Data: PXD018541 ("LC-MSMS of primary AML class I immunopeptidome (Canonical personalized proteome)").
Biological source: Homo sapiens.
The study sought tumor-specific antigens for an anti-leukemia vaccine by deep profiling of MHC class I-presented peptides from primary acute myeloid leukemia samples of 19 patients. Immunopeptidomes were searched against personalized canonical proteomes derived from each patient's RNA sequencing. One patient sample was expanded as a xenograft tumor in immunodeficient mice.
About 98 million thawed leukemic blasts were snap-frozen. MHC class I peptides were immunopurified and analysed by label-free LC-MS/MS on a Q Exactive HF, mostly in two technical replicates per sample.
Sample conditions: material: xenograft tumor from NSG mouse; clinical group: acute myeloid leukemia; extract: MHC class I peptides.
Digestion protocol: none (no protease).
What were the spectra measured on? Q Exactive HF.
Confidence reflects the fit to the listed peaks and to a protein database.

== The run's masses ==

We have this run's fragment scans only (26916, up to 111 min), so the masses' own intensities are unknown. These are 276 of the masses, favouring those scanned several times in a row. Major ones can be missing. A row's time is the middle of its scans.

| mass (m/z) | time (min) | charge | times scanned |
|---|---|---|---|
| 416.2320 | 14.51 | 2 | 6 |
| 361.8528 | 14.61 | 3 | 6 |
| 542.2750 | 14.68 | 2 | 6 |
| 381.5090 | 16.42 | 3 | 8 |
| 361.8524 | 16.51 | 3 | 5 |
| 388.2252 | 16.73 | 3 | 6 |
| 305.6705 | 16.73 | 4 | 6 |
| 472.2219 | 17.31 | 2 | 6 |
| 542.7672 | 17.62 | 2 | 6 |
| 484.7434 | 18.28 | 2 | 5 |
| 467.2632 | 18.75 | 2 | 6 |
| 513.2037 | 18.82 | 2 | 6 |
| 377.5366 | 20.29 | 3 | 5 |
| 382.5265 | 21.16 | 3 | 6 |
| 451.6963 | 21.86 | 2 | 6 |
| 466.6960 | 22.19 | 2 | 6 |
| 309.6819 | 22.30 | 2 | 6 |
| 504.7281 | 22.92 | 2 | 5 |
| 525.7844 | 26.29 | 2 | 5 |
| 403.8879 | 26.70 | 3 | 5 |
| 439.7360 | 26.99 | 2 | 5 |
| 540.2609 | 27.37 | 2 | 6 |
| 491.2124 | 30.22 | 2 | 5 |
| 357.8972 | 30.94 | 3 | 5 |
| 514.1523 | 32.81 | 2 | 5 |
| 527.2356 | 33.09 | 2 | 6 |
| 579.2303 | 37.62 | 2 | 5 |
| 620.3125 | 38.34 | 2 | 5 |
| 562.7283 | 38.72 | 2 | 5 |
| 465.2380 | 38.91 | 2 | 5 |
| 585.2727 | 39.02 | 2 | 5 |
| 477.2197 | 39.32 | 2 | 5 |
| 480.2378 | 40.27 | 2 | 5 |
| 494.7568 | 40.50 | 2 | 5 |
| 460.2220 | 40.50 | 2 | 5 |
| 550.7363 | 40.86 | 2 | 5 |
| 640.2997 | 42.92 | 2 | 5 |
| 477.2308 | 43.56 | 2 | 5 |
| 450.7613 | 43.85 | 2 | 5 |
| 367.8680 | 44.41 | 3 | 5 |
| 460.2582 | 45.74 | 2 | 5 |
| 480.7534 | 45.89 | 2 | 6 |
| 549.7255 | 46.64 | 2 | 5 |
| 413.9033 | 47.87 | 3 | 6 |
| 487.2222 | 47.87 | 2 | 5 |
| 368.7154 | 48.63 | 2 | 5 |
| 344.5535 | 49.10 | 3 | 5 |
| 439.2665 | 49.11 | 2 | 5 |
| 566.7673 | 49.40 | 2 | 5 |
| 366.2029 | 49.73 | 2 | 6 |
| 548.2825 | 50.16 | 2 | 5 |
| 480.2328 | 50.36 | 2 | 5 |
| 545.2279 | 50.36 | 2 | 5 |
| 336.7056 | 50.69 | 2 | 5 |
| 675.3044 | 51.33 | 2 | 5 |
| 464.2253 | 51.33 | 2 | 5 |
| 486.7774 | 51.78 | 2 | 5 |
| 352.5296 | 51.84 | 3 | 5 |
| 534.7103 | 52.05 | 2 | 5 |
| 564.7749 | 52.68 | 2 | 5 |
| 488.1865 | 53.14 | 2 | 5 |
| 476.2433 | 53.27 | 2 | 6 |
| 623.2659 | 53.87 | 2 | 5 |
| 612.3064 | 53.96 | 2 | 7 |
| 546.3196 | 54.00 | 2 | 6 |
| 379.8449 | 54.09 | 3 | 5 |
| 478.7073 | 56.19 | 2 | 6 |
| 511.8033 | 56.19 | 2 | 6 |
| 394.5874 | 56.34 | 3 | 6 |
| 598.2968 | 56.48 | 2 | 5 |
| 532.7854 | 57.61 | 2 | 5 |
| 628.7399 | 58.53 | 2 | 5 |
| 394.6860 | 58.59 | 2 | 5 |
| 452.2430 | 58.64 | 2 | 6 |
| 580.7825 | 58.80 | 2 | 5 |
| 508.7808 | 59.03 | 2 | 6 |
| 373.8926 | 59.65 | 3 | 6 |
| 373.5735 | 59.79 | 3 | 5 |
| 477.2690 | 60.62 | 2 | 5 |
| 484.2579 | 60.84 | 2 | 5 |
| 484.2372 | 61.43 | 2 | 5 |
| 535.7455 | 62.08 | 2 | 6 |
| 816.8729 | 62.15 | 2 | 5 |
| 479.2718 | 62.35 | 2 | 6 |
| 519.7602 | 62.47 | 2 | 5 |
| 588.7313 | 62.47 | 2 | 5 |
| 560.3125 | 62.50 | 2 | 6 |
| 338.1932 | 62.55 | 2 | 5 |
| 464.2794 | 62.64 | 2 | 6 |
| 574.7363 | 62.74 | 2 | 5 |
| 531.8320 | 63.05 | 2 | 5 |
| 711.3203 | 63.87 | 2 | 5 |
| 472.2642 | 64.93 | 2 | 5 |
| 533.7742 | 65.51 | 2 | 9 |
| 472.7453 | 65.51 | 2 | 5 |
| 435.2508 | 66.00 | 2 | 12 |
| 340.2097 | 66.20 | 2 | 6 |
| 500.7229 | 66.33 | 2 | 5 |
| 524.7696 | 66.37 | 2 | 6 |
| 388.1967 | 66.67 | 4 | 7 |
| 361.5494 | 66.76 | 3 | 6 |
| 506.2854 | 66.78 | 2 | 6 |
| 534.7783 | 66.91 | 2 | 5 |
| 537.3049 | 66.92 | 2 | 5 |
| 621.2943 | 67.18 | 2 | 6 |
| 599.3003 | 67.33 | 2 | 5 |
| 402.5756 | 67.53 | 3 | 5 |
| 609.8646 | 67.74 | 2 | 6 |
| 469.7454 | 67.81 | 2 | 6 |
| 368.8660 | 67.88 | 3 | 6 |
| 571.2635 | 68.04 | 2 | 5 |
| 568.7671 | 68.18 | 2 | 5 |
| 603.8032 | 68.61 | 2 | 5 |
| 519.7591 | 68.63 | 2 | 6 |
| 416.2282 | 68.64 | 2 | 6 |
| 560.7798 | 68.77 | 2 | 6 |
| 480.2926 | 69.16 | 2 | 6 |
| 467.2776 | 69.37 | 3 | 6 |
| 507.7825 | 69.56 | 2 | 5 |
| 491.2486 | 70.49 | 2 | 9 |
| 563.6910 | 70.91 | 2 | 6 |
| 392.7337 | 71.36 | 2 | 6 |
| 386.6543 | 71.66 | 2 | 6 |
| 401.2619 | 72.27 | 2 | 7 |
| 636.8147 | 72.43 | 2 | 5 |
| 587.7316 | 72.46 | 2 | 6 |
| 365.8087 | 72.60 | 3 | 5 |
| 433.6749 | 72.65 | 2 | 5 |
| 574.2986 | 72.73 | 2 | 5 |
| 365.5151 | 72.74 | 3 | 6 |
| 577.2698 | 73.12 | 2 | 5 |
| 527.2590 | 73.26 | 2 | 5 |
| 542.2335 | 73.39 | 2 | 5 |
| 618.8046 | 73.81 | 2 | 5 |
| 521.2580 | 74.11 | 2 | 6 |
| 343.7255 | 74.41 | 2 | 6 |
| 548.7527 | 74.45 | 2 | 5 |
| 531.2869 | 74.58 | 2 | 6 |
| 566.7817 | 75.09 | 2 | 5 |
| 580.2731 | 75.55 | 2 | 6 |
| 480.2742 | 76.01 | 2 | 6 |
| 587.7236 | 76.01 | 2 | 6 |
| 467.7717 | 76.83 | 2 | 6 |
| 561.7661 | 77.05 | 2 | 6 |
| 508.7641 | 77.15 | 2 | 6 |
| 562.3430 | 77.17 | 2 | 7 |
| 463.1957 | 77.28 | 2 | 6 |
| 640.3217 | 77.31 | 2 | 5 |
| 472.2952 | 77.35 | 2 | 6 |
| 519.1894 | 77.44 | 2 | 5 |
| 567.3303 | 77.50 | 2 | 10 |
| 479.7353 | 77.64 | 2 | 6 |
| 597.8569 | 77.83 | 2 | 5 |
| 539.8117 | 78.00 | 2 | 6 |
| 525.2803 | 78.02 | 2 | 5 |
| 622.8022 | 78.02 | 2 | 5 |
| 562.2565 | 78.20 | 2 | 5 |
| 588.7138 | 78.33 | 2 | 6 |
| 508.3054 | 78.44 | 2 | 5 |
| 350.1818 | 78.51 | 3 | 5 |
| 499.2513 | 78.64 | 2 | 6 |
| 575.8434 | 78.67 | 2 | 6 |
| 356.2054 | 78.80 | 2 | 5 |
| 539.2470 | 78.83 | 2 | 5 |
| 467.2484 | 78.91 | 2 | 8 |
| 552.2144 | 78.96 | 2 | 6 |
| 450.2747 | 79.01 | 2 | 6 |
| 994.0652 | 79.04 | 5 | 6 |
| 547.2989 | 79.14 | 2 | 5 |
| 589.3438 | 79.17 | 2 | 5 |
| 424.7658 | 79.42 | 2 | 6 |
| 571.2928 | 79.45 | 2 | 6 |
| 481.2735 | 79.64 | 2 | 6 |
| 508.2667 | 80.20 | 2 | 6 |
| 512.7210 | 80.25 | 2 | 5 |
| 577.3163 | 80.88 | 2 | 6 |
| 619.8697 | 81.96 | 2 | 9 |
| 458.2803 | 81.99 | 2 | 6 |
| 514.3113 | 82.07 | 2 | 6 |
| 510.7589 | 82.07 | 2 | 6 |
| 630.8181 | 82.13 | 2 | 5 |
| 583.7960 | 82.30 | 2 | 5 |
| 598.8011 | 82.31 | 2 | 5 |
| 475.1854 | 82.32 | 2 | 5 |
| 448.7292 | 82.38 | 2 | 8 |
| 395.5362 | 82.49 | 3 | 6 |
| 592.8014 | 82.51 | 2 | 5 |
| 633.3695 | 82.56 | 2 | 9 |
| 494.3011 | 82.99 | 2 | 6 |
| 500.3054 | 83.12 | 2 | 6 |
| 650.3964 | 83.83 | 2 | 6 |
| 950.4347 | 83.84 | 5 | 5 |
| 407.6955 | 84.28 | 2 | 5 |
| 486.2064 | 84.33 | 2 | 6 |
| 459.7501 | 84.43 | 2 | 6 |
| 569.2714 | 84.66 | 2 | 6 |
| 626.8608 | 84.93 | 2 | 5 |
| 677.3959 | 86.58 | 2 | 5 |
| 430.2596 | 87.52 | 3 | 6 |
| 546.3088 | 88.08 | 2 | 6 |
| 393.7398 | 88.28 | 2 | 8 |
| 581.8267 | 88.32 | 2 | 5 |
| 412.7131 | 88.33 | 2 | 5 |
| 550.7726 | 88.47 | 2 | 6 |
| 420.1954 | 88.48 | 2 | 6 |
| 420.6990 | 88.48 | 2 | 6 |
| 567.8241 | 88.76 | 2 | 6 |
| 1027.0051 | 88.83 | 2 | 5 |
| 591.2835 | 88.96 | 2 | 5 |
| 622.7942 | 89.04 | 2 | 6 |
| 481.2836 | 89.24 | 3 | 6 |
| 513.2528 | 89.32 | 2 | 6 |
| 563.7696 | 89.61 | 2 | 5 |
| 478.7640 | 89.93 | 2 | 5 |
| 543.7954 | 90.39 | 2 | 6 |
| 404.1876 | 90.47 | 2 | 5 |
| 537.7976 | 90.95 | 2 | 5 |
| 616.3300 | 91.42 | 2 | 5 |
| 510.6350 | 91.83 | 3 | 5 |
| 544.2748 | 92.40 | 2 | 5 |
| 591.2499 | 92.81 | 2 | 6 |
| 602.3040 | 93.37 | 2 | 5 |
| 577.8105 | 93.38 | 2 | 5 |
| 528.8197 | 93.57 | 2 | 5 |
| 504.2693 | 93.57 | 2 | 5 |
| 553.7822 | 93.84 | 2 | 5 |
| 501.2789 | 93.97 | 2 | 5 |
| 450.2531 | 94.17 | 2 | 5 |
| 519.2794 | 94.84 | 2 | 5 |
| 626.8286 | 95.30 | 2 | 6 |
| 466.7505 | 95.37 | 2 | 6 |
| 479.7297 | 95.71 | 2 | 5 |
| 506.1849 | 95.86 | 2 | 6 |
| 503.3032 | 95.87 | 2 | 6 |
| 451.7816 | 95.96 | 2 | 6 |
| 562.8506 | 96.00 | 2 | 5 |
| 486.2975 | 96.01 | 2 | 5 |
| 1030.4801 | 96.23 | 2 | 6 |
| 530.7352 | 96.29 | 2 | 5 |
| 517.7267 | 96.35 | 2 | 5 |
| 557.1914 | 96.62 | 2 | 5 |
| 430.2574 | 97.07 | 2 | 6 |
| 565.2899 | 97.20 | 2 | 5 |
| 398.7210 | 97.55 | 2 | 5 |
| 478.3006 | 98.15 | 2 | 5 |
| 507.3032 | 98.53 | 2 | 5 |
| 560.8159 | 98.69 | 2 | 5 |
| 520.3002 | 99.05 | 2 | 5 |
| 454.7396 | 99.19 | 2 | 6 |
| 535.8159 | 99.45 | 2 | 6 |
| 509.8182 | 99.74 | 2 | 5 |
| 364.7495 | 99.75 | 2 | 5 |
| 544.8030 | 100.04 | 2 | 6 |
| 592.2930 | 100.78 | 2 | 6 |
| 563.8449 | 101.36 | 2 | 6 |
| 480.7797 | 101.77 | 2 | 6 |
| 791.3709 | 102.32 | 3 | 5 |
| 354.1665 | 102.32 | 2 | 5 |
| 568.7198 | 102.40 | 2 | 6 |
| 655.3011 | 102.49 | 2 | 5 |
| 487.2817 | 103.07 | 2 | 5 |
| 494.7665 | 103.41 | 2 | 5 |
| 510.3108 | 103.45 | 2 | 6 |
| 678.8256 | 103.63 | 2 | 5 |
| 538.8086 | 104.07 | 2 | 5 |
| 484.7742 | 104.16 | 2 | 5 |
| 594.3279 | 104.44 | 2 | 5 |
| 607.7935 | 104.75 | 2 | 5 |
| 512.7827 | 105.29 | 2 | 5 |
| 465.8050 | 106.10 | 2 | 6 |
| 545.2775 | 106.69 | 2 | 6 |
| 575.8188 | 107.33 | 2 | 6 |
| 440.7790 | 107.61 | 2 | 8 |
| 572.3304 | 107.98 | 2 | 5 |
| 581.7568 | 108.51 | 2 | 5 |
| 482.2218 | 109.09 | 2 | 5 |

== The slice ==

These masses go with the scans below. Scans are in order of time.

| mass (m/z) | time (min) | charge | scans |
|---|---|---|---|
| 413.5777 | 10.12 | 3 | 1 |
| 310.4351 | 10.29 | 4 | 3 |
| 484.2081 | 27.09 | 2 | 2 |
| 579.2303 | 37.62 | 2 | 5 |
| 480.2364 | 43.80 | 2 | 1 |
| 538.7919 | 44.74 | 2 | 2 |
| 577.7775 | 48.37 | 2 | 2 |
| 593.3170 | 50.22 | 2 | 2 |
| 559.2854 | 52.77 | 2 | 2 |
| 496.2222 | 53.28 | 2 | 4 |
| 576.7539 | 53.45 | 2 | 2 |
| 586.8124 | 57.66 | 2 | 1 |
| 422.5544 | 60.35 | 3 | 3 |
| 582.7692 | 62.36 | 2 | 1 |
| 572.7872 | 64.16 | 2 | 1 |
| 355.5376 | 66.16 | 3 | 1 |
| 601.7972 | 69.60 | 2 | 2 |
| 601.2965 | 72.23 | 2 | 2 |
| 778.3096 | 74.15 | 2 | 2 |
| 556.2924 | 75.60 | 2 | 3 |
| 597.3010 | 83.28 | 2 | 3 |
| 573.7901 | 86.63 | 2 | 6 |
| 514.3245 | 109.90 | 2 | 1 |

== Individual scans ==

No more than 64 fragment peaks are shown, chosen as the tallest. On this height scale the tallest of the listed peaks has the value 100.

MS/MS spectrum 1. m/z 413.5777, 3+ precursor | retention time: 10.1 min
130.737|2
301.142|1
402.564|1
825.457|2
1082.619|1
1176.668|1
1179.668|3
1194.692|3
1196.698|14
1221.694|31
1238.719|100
Marked peaks: 1082.619: y10; 1238.719: parent
Rank 1: RRARPPTAGTR
Match confidence: weak

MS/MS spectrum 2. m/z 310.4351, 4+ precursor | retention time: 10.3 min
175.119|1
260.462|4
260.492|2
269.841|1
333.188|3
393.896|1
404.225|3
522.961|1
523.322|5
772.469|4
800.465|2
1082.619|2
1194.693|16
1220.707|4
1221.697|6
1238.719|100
Marked peaks: 175.119: y1 +R; 333.188: y3 +GT; 404.225: y4 +A; 1082.619: y10; 523.322: b4-NH3; 1238.719: parent
Rank 1: RRARPPTAGTR
Match confidence: strong

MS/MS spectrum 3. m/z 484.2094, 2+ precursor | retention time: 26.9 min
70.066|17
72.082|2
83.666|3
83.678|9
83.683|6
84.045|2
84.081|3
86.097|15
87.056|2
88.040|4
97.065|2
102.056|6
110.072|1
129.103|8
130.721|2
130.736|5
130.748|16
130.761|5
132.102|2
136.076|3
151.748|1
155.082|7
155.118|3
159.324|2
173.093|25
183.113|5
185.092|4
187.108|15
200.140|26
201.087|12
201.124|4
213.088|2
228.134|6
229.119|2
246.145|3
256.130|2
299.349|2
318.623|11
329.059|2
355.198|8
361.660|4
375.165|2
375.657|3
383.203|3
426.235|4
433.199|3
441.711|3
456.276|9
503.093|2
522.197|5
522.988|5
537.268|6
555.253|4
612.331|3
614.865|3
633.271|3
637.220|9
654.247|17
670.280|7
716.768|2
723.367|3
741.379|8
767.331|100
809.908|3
Marked peaks: 132.102: y1 +I; 246.145: y2 +N; 383.203: y3 +H; 555.253: y5 +GD; 670.280: y6 +D; 767.331: y7 +P; 201.087: b2 +AE; 228.134: y2-H2O; 229.119: y2-NH3; 375.165: y7-H2O^2+; 375.657: y7-NH3^2+; 173.093: a2; 185.092: internal-PD-CO; 213.088: internal-PD; 522.197: internal-PDGDH; 70.066: imm P; 84.045: imm E-H2O; 86.097: imm L/I; 87.056: imm N; 88.040: imm D; 102.056: imm E; 110.072: imm H
Rank 1: AEPDGDHNI
Match confidence: very strong

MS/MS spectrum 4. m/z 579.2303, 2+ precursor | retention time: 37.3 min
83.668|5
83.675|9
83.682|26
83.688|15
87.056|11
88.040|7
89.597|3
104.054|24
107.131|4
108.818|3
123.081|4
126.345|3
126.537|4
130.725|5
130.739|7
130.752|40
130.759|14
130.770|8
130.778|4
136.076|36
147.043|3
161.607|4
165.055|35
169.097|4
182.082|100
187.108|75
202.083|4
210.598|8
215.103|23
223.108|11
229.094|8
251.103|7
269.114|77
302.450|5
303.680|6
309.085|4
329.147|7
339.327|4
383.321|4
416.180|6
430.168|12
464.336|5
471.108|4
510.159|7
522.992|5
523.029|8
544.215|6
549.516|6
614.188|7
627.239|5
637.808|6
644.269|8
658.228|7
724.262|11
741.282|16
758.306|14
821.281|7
Marked peaks: 182.082: y1 +Y; 269.114: y2 +S; 215.103: b2 +DV; 329.147: b3 +N; 416.180: b4 +S; 644.269: b6 +NN; 758.306: b7 +N; 251.103: y2-H2O; 627.239: b6-NH3; 741.282: b7-NH3; 88.040: a1; 187.108: a2; 202.083: internal-NS; 229.094: internal-NN; 430.168: internal-NSNN; 87.056: imm N; 104.054: imm M; 136.076: imm Y
Rank 1: DVNSNNNMSY
Match confidence: very strong

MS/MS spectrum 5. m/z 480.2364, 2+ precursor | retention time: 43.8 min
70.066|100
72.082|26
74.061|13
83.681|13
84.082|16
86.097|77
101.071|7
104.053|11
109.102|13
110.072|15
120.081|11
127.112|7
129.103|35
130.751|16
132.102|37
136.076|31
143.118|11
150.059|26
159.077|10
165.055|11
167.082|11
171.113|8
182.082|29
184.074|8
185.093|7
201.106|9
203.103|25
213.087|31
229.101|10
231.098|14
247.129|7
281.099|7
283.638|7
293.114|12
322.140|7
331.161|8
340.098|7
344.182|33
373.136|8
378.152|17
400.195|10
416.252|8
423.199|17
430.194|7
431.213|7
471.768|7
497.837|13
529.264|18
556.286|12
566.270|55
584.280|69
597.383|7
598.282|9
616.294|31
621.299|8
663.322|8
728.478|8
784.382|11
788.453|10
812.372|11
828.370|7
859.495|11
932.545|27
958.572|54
Marked peaks: 132.102: y1 +L; 247.129: y2 +D; 344.182: y3 +P; 431.213: y4 +S; 430.194: b4; 529.264: b5 +V; 616.294: b6 +S; 828.370: b8 +PD; 598.282: b6-H2O; 159.077: a2; 70.066: imm P; 72.082: imm V; 84.082: imm K-NH3; 86.097: imm L/I
Rank 1: GEKDVSPDL
Match confidence: very strong

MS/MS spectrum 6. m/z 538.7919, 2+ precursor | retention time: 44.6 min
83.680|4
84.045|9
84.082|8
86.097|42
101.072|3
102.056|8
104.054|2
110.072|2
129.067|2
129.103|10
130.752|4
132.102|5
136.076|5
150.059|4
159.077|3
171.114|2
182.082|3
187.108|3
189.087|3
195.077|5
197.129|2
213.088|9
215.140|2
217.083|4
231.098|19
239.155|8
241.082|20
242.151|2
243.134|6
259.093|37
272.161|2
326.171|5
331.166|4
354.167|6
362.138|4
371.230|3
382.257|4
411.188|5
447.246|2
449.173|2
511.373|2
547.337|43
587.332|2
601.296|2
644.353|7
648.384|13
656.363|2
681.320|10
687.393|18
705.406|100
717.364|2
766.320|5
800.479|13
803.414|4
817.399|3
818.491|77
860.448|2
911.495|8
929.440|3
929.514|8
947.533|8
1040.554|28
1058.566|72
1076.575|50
Marked peaks: 547.337: y4; 648.384: y5 +T; 705.406: y6 +G; 818.491: y7 +I; 947.533: y8 +E; 259.093: b2 +EE; 911.495: b8; 687.393: y6-H2O; 800.479: y7-H2O; 929.514: y8-H2O; 241.082: b2-H2O; 354.167: b3-H2O; 411.188: b4-H2O; 447.246: b8-H2O^2+; 102.056: a1; 231.098: a2; 1076.575: parent; 159.077: internal-GT; 171.114: internal-IG; 215.140: internal-EI-CO; 243.134: internal-EI; 272.161: internal-IGT; 382.257: internal-PRK; 84.045: imm E-H2O; 84.082: imm K-NH3; 86.097: imm L/I
Rank 1: EEIGTPRKF
Match confidence: very strong

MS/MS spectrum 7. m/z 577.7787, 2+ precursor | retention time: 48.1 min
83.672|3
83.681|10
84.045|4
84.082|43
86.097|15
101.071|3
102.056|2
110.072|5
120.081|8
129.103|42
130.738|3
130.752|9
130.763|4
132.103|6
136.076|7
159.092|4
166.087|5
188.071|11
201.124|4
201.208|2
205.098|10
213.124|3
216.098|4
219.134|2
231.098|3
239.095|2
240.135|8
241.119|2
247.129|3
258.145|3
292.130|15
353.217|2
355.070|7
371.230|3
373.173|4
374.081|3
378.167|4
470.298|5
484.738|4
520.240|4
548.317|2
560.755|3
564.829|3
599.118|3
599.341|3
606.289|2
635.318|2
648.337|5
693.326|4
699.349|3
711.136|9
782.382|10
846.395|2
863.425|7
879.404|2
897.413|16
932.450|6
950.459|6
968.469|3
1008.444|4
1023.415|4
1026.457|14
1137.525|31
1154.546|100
Marked peaks: 205.098: y1 +W; 292.130: y2 +S; 635.318: y5 +KSQ; 782.382: y6 +F; 897.413: y7 +D; 1026.457: y8 +E; 258.145: b2 +KE; 373.173: b3 +D; 520.240: b4 +F; 648.337: b5 +K; 863.425: b7 +SQ; 950.459: b8 +S; 879.404: y7-H2O; 1008.444: y8-H2O; 240.135: b2-H2O; 241.119: b2-NH3; 846.395: b7-NH3; 932.450: b8-H2O; 1154.546: parent; 84.045: imm E-H2O; 84.082: imm K-NH3; 101.071: imm Q; 102.056: imm E; 120.081: imm F; 159.092: imm W
Rank 1: KEDFKSQSW
Match confidence: very strong

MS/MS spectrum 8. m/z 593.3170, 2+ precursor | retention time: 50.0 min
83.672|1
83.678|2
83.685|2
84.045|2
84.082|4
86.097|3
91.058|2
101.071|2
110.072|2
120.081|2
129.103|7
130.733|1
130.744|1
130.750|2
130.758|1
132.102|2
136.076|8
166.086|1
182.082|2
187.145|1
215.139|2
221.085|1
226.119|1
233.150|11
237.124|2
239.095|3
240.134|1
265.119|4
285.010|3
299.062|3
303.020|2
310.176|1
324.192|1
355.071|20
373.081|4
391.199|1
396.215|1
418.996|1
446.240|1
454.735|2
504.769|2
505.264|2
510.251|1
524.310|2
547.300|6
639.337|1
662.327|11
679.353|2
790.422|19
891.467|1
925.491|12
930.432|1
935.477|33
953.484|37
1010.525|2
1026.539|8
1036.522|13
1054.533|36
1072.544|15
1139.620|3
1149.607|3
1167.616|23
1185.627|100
Marked peaks: 132.102: y1 +L; 233.150: y2 +T; 396.215: y3 +Y; 524.310: y4 +K; 639.337: y5 +D; 547.300: b4; 662.327: b5 +D; 790.422: b6 +K; 953.484: b7 +Y; 1054.533: b8 +T; 215.139: y2-H2O; 935.477: b7-H2O; 1036.522: b8-H2O; 925.491: a7; 1026.539: a8; 1185.627: parent; 237.124: internal-YT-CO; 265.119: internal-YT; 84.082: imm K-NH3; 86.097: imm L/I; 120.081: imm F; 136.076: imm Y
Rank 1: KRFDDKYTL
Match confidence: very strong

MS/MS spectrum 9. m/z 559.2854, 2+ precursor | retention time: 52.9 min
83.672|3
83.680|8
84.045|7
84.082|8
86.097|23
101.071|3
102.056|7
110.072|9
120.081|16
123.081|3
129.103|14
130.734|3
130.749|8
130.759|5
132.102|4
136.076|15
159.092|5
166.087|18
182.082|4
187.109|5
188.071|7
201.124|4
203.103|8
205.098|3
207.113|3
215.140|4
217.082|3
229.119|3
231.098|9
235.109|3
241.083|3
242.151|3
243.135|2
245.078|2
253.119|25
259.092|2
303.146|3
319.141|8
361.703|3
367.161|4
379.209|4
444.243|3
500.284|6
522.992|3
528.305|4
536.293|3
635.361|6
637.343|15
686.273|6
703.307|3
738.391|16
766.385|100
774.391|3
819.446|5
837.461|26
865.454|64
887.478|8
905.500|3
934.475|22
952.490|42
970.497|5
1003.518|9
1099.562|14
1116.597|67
Marked peaks: 166.087: y1 +F; 253.119: y2 +S; 774.391: y6; 887.478: y7 +I; 444.243: y7^2+; 231.098: b2 +TE; 500.284: b4 +IR; 637.343: b5 +H; 766.385: b6 +E; 865.454: b7 +V; 952.490: b8 +S; 235.109: y2-H2O; 934.475: b8-H2O; 203.103: a2; 738.391: a6; 837.461: a7; 187.109: internal-VS; 201.124: internal-EV-CO; 215.140: internal-EI-CO; 229.119: internal-EV; 243.135: internal-EI; 536.293: internal-EIRH; 84.045: imm E-H2O; 86.097: imm L/I; 102.056: imm E; 110.072: imm H; 120.081: imm F
Rank 1: TEIRHEVSF
Match confidence: very strong

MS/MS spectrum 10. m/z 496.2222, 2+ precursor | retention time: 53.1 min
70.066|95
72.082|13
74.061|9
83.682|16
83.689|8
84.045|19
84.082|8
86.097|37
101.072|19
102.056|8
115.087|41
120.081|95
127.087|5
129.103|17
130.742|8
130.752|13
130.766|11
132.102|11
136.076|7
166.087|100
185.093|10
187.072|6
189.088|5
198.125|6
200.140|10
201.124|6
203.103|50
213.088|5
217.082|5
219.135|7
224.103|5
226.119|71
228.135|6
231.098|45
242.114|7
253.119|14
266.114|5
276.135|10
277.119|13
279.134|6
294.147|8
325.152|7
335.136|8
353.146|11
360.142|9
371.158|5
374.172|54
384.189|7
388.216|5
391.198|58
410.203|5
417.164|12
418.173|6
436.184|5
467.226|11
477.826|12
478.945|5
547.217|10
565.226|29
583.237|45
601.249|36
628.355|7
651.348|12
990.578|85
Marked peaks: 166.087: y1 +F; 294.147: y2 +Q; 391.198: y3 +P; 231.098: b2 +TE; 360.142: b3 +E; 417.164: b4 +G; 601.249: b6 +PS; 276.135: y2-H2O; 277.119: y2-NH3; 374.172: y3-NH3; 213.088: b2-H2O; 583.237: b6-H2O; 74.061: a1; 203.103: a2; 185.093: internal-PS; 187.072: internal-EG; 198.125: internal-PQ-CO; 224.103: internal-GPS-H2O; 226.119: internal-PQ; 242.114: internal-GPS; 371.158: internal-EGPS; 410.203: internal-PSPQ; 70.066: imm P; 84.045: imm E-H2O; 101.072: imm Q; 102.056: imm E; 120.081: imm F
Rank 1: TEEGPSPQF
Match confidence: very strong

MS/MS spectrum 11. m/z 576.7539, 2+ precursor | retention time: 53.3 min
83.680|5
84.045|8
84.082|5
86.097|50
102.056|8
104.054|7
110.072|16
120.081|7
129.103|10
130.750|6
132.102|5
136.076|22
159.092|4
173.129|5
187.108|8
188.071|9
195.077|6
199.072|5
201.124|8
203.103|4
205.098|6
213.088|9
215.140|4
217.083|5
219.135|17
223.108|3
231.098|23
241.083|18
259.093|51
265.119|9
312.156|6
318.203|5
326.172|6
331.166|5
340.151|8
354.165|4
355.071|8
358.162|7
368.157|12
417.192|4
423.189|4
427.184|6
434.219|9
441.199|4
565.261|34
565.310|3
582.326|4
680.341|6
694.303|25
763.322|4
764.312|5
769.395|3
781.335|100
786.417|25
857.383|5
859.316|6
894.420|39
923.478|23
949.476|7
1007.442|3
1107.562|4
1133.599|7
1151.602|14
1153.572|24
Marked peaks: 434.219: y3 +RQM; 565.261: y4 +M; 694.303: y5 +E; 781.335: y6 +S; 894.420: y7 +I; 259.093: b2 +EE; 417.192: y3-NH3; 763.322: y6-H2O; 764.312: y6-NH3; 241.083: b2-H2O; 354.165: b3-H2O; 441.199: b4-H2O; 857.383: b7-H2O; 102.056: a1; 231.098: a2; 173.129: internal-IS-CO; 199.072: internal-SE-H2O; 201.124: internal-IS; 217.083: internal-SE; 84.045: imm E-H2O; 86.097: imm L/I; 104.054: imm M
Rank 1: EEISEMRQM
Match confidence: very strong
Probable co-eluting peptide: TEHPKINEW, charge 2, m/z 577.29; its peaks: 205.098: y1; 368.157: b3; 786.417: y6; 923.478: y7; 949.476: b8

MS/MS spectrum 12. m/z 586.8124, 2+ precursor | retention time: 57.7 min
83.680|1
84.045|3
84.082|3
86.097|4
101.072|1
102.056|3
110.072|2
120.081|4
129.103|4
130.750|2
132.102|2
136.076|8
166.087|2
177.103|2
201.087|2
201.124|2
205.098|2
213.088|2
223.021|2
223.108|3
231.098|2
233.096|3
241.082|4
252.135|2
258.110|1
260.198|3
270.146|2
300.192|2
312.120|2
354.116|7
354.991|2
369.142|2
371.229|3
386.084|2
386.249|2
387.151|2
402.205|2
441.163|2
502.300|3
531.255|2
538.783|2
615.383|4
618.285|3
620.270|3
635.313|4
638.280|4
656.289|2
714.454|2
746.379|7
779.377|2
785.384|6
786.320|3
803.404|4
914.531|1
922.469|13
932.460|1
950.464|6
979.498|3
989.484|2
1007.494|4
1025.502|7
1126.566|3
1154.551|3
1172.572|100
Marked peaks: 132.102: y1 +L; 260.198: y2 +K; 502.300: y4 +NQ; 615.383: y5 +I; 714.454: y6 +V; 914.531: y8 +AE; 371.229: y3-NH3; 241.082: b2-H2O; 312.120: b3-H2O; 441.163: b4-H2O; 102.056: a1; 231.098: a2; 84.045: imm E-H2O; 84.082: imm K-NH3; 86.097: imm L/I; 101.072: imm Q
Rank 1: EEAEVINQKL
Match confidence: strong
Probable co-eluting peptide: RETGSSKGFGF, charge 2, m/z 586.79; its peaks: 166.087: y1; 223.108: y2; 531.255: b5; 618.285: b6; 746.379: b7; 803.404: b8; 1007.494: b10

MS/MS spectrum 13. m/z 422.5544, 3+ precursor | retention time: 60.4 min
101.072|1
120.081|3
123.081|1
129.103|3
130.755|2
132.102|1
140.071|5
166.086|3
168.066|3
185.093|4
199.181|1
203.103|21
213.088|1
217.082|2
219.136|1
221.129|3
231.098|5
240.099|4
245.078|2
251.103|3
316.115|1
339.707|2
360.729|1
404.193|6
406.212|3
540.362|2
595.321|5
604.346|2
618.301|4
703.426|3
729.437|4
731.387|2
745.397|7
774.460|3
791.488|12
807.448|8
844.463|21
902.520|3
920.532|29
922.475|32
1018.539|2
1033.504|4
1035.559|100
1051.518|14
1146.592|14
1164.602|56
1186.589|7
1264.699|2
Marked peaks: 132.102: y1 +I; 360.729: y5^2+; 791.488: y6 +A; 920.532: y7 +E; 1035.559: y8 +D; 1164.602: y9 +E; 231.098: b2 +TE; 540.362: y4-NH3; 703.426: y5-NH3; 774.460: y6-NH3; 902.520: y7-H2O; 1018.539: y8-NH3; 1146.592: y9-H2O; 213.088: b2-H2O; 203.103: a2; 217.082: internal-ED-CO; 245.078: internal-ED; 316.115: internal-DEA
Rank 1: TEDEAYLRRI
Match confidence: very strong

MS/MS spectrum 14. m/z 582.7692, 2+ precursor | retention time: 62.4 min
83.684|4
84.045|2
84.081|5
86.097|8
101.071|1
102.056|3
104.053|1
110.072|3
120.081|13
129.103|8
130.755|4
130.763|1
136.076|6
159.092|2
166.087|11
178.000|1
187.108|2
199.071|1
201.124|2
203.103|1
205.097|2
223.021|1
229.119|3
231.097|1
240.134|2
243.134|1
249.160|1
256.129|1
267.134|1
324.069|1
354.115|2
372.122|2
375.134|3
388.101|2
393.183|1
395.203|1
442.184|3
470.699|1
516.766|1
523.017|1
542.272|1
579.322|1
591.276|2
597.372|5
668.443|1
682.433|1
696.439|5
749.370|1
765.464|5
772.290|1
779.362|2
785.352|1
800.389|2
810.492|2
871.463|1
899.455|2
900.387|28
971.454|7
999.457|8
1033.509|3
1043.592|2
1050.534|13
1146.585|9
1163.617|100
Marked peaks: 166.087: y1 +F; 395.203: b3 +KEH; 542.272: b4 +F; 785.352: b6 +QD; 393.183: b6^2+; 900.387: b7 +D; 999.457: b8 +V; 240.134: b2-H2O; 442.184: b7-NH3^2+; 971.454: a8; 84.045: imm E-H2O; 84.081: imm K-NH3; 101.071: imm Q; 102.056: imm E; 110.072: imm H; 120.081: imm F
Rank 1: KEHFQDDVF
Match confidence: very strong

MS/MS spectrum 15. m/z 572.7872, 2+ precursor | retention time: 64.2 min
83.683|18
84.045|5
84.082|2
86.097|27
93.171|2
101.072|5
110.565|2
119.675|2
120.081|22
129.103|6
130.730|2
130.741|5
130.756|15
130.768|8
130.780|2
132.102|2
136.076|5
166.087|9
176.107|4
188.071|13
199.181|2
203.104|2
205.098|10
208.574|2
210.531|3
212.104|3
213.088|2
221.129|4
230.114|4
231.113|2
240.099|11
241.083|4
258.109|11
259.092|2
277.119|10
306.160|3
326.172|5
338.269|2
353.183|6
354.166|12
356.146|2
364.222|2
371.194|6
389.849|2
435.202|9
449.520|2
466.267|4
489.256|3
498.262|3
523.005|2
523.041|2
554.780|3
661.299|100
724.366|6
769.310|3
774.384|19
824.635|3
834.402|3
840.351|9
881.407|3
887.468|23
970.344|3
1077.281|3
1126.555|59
Marked peaks: 306.160: y2 +RM; 435.202: y3 +E; 661.299: y5 +PE; 774.384: y6 +L; 887.468: y7 +I; 258.109: b2 +QE; 371.194: b3 +I; 498.262: b8^2+; 240.099: b2-H2O; 241.083: b2-NH3; 353.183: b3-H2O; 354.166: b3-NH3; 466.267: b4-H2O; 489.256: b8-H2O^2+; 101.072: a1; 230.114: a2; 259.092: internal-EE; 356.146: internal-PEE; 84.045: imm E-H2O; 86.097: imm L/I
Rank 1: QEILPEERM
Match confidence: very strong

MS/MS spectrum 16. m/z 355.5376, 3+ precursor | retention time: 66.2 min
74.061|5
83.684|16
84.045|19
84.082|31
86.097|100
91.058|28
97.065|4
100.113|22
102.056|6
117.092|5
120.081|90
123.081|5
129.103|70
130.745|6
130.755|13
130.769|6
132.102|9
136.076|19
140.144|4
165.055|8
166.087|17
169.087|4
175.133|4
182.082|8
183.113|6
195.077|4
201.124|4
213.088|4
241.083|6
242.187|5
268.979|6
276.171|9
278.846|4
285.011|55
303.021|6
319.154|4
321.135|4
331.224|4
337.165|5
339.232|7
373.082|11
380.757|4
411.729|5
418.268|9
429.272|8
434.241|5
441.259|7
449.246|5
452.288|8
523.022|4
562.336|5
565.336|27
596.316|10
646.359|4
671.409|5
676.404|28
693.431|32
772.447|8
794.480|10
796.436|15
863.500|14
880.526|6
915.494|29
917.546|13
Marked peaks: 132.102: y1 +L; 418.268: y4 +KTG; 565.336: y5 +F; 693.431: y6 +K; 201.124: y4-NH3^2+; 676.404: y6-NH3; 917.546: y8-H2O; 241.083: b2-H2O; 915.494: b8-H2O; 102.056: a1; 434.241: internal-FKTG; 74.061: imm T; 84.045: imm E-H2O; 84.082: imm K-NH3; 86.097: imm L/I; 120.081: imm F
Rank 1: EELKFKTGL
Match confidence: very strong

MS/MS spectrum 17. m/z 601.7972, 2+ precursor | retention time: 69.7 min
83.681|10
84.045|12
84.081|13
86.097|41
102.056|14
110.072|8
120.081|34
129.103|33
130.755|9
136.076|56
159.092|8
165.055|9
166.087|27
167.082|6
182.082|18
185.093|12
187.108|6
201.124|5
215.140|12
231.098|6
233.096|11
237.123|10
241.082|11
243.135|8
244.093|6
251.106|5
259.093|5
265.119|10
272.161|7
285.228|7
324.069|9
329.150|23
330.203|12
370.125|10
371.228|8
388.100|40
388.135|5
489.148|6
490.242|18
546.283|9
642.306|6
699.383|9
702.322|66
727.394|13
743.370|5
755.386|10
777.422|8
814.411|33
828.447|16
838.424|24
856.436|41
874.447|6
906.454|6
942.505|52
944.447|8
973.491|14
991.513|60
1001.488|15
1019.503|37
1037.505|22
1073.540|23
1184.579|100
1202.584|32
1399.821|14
Marked peaks: 166.087: y1 +F; 329.150: y2 +Y; 699.383: y5 +RIT; 814.411: y6 +D; 942.505: y7 +K; 1073.540: y8 +M; 874.447: b7; 1037.505: b8 +Y; 642.306: b5-H2O; 755.386: b6-H2O; 856.436: b7-H2O; 1019.503: b8-H2O; 102.056: a1; 233.096: a2; 1202.584: parent; 84.045: imm E-H2O; 84.081: imm K-NH3; 86.097: imm L/I; 120.081: imm F; 136.076: imm Y
Rank 1: EMKDRITYF
Match confidence: very strong

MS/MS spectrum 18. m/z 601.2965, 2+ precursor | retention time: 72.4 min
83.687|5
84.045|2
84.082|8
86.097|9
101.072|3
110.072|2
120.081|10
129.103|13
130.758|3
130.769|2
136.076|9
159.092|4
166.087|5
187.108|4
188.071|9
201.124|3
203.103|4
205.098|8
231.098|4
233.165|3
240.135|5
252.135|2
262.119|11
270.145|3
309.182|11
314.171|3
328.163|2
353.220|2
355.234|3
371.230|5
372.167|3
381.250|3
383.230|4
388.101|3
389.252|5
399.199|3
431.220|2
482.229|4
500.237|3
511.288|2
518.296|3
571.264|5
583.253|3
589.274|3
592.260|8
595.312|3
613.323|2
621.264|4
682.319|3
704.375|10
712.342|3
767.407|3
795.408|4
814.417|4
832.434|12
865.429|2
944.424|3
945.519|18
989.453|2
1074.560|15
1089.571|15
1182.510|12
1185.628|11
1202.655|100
Marked peaks: 205.098: y1 +W; 262.119: y2 +G; 589.274: y5 +QAQ; 231.098: b2 +TE; 500.237: b5 +PTA; 613.323: b6 +I; 372.167: y3-H2O; 482.229: b5-H2O; 595.312: b6-H2O; 203.103: a2; 84.045: imm E-H2O; 86.097: imm L/I; 101.072: imm Q; 159.092: imm W
Rank 1: TEPTAIQAQGW
Match confidence: strong
Probable co-eluting peptide: KEIQWETRL, charge 2, m/z 601.83; its peaks: 371.230: b3; 389.252: y3; 518.296: y4; 704.375: y5; 814.417: b6; 832.434: y6; 945.519: y7; 1074.560: y8

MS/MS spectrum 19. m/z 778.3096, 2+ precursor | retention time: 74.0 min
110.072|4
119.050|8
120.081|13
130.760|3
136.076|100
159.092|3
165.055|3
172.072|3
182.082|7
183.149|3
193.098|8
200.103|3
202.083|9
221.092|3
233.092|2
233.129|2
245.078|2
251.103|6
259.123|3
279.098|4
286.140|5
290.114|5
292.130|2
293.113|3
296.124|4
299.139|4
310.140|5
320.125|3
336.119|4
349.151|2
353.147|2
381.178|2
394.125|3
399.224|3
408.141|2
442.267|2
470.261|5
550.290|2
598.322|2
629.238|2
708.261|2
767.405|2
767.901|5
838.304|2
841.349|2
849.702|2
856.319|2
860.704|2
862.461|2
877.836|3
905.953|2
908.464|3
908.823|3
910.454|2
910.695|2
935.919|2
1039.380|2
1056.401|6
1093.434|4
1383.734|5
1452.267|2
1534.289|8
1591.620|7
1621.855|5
Marked peaks: 182.082: y1 +Y; 296.124: y2 +N; 353.147: y3 +G; 1093.434: y10; 202.083: b2 +SN; 349.151: b3 +F; 1056.401: b11; 279.098: y2-NH3; 336.119: y3-NH3; 1039.380: b11-NH3; 172.072: internal-GN; 233.092: internal-SY-H2O; 251.103: internal-SY; 320.125: internal-DFG; 120.081: imm F; 136.076: imm Y
Rank 1: SNFGGGGSYNDFGNY
Match confidence: very strong

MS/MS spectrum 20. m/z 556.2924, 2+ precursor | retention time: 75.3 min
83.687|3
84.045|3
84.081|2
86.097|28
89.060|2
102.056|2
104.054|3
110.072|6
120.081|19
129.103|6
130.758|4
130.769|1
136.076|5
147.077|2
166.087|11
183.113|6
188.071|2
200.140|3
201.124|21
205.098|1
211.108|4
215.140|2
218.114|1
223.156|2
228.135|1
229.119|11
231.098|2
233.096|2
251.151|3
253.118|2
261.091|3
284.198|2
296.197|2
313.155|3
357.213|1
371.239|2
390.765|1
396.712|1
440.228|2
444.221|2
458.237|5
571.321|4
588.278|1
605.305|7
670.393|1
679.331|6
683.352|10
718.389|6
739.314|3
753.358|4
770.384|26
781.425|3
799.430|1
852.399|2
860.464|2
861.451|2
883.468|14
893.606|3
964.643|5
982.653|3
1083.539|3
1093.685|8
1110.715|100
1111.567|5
Marked peaks: 166.087: y1 +F; 313.155: y2 +F; 683.352: y6; 770.384: y7 +S; 883.468: y8 +I; 229.119: b2 +EV; 799.430: b8; 753.358: y7-NH3; 211.108: b2-H2O; 781.425: b8-H2O; 102.056: a1; 201.124: a2; 357.213: internal-VISG; 84.045: imm E-H2O; 84.081: imm K-NH3; 86.097: imm L/I; 120.081: imm F
Rank 1: EVISGKGQFF
Match confidence: very strong

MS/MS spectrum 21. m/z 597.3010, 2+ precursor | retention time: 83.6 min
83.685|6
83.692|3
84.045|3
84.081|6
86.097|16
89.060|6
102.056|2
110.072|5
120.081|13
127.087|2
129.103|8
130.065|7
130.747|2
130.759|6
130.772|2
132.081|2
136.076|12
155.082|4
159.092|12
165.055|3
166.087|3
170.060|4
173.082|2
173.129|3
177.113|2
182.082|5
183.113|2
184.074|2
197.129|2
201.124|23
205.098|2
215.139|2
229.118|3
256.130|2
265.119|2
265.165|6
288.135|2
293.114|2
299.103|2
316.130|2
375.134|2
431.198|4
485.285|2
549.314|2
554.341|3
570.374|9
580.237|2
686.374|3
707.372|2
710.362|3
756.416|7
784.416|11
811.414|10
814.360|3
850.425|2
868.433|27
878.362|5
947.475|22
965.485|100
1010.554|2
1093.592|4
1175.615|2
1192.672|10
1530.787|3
Marked peaks: 182.082: y1 +Y; 710.362: y5; 811.414: y6 +T; 868.433: y7 +G; 965.485: y8 +P; 229.118: b2 +DI; 850.425: y7-H2O; 947.475: y8-H2O; 201.124: a2; 127.087: internal-PG-CO; 155.082: internal-PG; 256.130: internal-PGT; 86.097: imm L/I; 136.076: imm Y; 159.092: imm W
Rank 1: DIPGTVRSWY
Match confidence: very strong

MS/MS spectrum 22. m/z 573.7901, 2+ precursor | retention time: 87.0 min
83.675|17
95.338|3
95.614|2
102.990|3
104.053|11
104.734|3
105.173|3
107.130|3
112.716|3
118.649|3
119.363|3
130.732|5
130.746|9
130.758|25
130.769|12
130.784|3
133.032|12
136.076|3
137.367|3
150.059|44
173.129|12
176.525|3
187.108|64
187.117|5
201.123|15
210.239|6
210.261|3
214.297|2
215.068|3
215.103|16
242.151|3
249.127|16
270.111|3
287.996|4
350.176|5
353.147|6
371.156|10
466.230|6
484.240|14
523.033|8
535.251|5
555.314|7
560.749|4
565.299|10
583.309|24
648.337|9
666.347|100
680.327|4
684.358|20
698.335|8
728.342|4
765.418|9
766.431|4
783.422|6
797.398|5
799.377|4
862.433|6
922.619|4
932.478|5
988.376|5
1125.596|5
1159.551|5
Marked peaks: 150.059: y1 +M; 249.127: y2 +V; 350.176: y3 +T; 932.478: y9; 215.103: b2 +DV; 698.335: b7; 797.398: b8 +V; 680.327: b7-H2O; 187.108: a2; 270.111: internal-PDG; 371.156: internal-PDGT; 484.240: internal-PDGTL; 583.309: internal-PDGTLV; 104.053: imm M
Rank 1: DVPDGTLVTVM
Match confidence: very strong

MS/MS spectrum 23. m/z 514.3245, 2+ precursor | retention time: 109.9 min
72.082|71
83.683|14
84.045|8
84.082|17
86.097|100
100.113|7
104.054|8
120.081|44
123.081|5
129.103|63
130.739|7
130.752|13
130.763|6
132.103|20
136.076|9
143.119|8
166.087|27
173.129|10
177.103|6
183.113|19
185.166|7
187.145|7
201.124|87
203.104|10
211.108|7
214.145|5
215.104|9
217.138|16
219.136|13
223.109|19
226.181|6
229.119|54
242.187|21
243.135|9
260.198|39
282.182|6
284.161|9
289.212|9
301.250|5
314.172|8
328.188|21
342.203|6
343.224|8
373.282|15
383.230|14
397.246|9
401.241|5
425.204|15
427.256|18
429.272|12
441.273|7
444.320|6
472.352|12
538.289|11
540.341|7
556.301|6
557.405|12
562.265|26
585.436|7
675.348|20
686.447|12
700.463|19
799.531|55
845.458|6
Marked peaks: 132.103: y1 +L; 260.198: y2 +K; 373.282: y3 +L; 472.352: y4 +V; 585.436: y5 +L; 700.463: y6 +D; 799.531: y7 +V; 229.119: b2 +EV; 328.188: b3 +V; 556.301: b5 +DL; 242.187: y2-H2O; 211.108: b2-H2O; 425.204: b4-H2O; 538.289: b5-H2O; 201.124: a2; 215.104: internal-VD; 314.172: internal-VVD; 427.256: internal-VVDL; 441.273: internal-DLVL; 72.082: imm V; 84.045: imm E-H2O; 84.082: imm K-NH3; 86.097: imm L/I
Rank 1: EVVDLVLKL
Match confidence: strong

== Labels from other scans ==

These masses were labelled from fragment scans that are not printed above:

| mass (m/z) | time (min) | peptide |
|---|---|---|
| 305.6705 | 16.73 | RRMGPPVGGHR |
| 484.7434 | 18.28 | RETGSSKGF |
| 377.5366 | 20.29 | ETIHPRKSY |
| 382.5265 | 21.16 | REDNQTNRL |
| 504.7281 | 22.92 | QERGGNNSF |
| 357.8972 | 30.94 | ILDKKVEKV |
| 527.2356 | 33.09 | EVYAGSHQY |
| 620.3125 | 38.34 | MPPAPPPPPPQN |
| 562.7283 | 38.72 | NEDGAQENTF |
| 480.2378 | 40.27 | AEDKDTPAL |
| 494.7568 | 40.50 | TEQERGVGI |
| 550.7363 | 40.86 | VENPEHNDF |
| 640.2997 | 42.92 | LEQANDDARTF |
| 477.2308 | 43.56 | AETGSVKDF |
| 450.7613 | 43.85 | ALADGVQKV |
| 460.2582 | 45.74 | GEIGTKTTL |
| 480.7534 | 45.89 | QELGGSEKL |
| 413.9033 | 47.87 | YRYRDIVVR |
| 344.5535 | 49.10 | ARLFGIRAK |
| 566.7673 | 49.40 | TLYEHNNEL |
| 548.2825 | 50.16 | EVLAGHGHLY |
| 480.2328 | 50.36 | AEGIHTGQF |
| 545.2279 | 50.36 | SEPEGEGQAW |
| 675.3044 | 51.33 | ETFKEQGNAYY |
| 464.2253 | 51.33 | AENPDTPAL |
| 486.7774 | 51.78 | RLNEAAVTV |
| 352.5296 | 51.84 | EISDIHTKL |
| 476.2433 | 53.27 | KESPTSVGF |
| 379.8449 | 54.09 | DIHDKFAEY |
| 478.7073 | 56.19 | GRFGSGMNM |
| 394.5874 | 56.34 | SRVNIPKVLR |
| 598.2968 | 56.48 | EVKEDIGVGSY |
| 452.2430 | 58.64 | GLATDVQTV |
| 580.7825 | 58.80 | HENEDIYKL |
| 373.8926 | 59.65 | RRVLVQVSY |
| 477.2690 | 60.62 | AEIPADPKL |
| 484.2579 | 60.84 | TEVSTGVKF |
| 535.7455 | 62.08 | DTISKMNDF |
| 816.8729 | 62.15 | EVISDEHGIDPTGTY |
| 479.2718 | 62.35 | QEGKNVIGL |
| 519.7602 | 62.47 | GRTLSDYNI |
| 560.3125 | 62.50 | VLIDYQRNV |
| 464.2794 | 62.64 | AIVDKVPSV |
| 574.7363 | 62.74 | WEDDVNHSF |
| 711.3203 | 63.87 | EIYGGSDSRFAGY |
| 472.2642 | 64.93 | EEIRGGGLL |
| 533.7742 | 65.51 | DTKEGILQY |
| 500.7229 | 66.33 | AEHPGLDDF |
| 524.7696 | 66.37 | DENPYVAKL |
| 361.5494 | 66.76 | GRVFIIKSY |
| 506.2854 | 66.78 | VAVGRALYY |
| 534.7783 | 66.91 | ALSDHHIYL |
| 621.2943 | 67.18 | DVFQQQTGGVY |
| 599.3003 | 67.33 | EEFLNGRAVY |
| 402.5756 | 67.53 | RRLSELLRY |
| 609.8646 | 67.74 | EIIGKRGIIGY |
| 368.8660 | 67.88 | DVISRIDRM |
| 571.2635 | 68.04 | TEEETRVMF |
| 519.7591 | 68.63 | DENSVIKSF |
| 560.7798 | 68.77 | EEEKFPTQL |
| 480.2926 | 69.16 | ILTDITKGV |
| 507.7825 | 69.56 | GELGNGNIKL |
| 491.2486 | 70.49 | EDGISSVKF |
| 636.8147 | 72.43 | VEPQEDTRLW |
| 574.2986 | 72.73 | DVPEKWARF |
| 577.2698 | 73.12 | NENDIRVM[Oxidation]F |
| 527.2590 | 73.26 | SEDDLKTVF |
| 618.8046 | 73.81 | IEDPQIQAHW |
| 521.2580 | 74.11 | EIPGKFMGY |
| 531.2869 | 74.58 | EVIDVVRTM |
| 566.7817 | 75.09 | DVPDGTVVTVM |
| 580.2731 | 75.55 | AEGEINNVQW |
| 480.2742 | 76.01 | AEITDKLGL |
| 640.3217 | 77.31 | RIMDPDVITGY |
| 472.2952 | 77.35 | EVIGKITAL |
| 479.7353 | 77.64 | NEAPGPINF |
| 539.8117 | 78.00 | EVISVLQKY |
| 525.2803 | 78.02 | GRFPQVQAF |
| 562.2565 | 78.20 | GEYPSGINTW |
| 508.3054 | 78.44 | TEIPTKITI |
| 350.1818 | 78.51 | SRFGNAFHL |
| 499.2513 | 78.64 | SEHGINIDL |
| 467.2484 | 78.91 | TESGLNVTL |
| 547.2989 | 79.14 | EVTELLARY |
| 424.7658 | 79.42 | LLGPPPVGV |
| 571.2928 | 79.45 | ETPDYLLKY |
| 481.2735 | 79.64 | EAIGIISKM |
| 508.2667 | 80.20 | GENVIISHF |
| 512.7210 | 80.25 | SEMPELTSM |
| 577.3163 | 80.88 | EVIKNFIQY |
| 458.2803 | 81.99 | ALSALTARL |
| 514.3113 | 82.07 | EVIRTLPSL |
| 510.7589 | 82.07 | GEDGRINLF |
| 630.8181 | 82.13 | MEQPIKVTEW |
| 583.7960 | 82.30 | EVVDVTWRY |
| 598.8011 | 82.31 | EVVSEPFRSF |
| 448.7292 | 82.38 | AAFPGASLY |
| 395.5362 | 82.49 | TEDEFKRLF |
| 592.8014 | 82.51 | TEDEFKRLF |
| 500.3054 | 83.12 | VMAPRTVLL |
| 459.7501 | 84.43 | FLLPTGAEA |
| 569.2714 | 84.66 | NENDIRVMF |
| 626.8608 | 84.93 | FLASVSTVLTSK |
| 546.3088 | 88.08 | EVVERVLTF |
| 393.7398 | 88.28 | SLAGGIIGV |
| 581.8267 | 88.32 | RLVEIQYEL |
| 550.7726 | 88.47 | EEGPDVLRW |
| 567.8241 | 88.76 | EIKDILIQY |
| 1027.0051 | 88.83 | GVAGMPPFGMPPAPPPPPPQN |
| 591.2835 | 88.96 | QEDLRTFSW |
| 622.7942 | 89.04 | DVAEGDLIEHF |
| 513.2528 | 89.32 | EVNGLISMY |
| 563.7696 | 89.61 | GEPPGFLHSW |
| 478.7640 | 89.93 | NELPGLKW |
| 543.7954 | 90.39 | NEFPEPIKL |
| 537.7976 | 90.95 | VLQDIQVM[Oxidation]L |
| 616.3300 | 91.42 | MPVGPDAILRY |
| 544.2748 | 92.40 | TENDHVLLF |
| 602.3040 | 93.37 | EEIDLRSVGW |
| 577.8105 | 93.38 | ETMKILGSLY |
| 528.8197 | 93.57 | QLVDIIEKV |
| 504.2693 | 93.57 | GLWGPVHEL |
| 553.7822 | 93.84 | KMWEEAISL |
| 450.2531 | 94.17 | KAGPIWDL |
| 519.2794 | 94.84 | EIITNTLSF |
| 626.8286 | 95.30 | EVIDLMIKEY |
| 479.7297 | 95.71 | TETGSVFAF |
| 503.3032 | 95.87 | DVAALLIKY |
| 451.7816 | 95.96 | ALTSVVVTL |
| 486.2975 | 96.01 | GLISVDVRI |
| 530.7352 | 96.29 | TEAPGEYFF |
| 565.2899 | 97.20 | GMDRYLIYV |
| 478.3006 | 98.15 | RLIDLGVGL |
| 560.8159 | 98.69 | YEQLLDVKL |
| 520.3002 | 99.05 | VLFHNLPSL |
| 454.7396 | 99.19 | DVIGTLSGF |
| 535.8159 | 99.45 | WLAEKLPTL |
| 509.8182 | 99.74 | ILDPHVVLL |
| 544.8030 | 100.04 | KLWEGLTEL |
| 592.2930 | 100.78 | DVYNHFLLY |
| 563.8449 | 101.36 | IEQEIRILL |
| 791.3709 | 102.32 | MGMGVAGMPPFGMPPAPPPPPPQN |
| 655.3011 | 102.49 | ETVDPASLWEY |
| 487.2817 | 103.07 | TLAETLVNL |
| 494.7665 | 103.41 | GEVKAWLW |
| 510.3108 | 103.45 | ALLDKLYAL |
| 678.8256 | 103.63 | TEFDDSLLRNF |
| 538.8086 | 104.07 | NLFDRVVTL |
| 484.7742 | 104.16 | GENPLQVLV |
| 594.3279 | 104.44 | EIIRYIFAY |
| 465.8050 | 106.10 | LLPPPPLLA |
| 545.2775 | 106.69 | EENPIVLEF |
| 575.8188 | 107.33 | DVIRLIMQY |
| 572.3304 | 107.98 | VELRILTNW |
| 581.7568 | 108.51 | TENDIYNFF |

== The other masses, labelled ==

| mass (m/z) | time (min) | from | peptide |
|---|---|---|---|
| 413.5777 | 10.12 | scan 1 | RRARPPTAGTR (uncertain) |
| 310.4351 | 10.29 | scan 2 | RRARPPTAGTR |
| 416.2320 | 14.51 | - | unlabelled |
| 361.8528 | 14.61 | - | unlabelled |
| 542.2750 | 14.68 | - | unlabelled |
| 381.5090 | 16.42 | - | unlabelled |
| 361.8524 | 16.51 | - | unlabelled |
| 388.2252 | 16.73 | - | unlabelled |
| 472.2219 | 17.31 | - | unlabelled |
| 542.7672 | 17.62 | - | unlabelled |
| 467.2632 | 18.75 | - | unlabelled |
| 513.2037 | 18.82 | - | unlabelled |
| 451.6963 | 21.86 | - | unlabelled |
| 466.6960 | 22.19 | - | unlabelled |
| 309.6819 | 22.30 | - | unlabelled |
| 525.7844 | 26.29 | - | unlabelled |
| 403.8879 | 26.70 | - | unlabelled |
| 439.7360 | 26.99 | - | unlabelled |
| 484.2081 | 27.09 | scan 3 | AEPDGDHNI |
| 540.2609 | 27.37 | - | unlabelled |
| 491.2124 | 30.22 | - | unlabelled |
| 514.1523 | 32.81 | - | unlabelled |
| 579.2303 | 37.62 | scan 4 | DVNSNNNMSY |
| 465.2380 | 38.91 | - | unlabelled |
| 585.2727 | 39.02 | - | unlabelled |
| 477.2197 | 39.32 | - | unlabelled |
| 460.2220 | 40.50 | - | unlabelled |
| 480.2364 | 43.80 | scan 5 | GEKDVSPDL |
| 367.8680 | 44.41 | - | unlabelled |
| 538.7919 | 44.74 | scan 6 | EEIGTPRKF |
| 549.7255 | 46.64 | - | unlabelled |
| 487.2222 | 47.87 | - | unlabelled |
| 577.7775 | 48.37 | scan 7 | KEDFKSQSW |
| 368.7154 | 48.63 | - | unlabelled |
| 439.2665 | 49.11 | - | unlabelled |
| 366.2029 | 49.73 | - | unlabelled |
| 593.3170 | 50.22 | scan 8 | KRFDDKYTL |
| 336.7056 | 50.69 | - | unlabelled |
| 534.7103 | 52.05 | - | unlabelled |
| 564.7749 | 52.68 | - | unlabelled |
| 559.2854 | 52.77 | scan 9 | TEIRHEVSF |
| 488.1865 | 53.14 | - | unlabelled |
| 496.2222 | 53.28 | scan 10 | TEEGPSPQF |
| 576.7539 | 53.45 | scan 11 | EEISEMRQM |
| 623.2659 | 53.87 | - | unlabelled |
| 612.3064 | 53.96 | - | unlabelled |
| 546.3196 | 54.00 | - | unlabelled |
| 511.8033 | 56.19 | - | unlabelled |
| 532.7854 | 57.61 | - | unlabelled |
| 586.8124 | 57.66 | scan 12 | EEAEVINQKL |
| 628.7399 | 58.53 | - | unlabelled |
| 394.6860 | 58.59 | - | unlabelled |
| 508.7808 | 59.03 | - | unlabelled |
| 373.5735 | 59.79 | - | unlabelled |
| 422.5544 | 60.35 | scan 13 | TEDEAYLRRI |
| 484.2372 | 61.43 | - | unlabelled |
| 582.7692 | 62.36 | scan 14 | KEHFQDDVF |
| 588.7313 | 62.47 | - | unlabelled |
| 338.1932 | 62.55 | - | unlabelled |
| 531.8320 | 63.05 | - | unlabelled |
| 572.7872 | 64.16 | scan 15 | QEILPEERM |
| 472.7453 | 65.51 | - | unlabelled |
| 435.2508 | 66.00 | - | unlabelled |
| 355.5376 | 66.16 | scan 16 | EELKFKTGL |
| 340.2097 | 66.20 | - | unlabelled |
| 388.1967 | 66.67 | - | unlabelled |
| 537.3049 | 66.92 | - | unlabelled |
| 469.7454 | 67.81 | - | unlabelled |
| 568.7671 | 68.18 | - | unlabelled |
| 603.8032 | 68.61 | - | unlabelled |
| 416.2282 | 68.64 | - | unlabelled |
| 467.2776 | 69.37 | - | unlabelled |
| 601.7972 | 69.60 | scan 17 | EMKDRITYF |
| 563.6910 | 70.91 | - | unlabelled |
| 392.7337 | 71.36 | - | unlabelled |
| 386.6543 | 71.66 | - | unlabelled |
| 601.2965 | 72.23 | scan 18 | TEPTAIQAQGW |
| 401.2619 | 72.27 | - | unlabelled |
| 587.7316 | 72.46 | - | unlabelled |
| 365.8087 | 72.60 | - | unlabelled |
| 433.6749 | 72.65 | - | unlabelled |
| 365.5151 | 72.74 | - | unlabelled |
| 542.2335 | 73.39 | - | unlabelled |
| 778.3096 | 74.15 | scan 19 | SNFGGGGSYNDFGNY |
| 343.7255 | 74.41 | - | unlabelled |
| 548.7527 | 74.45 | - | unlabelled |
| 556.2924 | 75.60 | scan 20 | EVISGKGQFF |
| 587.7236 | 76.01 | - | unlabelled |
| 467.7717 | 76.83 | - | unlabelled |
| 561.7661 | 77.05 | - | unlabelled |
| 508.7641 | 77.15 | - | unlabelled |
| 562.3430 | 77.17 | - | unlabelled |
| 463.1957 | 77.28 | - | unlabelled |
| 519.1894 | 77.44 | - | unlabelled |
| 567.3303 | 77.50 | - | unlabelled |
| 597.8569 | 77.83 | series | likely an ethoxylated polymer, in a series 44.026 Da apart in neutral mass |
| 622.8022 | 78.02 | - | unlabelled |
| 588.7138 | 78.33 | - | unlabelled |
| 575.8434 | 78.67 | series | likely an ethoxylated polymer, in a series 44.026 Da apart in neutral mass |
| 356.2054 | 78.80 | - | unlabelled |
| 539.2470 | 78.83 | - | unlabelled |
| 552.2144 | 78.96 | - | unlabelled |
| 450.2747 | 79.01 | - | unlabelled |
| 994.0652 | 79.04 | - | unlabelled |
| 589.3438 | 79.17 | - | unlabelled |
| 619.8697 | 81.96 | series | likely an ethoxylated polymer, in a series 44.026 Da apart in neutral mass |
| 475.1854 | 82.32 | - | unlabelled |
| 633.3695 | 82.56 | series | likely an ethoxylated polymer, in a series 44.026 Da apart in neutral mass |
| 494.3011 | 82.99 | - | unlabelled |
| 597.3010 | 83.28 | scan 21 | DIPGTVRSWY |
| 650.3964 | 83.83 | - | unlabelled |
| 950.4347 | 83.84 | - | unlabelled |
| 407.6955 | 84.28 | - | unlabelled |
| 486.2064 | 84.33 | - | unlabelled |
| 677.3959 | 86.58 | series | likely an ethoxylated polymer, in a series 44.026 Da apart in neutral mass |
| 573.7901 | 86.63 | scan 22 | DVPDGTLVTVM |
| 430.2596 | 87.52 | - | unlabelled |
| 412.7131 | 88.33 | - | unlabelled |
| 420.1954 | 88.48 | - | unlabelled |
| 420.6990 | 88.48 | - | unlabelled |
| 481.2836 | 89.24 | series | likely an ethoxylated polymer, in a series 44.026 Da apart in neutral mass |
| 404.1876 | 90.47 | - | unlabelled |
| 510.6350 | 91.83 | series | likely an ethoxylated polymer, in a series 44.026 Da apart in neutral mass |
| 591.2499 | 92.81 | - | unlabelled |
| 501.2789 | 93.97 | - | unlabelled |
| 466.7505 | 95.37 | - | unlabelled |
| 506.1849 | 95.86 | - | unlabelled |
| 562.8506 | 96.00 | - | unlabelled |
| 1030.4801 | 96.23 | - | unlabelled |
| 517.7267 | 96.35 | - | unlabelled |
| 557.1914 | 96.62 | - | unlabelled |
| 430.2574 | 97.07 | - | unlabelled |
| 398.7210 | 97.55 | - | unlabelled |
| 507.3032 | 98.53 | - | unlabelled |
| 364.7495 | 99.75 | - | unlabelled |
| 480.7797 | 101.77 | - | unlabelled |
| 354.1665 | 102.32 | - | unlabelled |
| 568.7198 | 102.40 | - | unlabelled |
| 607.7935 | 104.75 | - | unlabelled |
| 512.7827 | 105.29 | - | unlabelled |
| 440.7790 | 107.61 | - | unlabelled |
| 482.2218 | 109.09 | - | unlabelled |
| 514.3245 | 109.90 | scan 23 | EVVDLVLKL |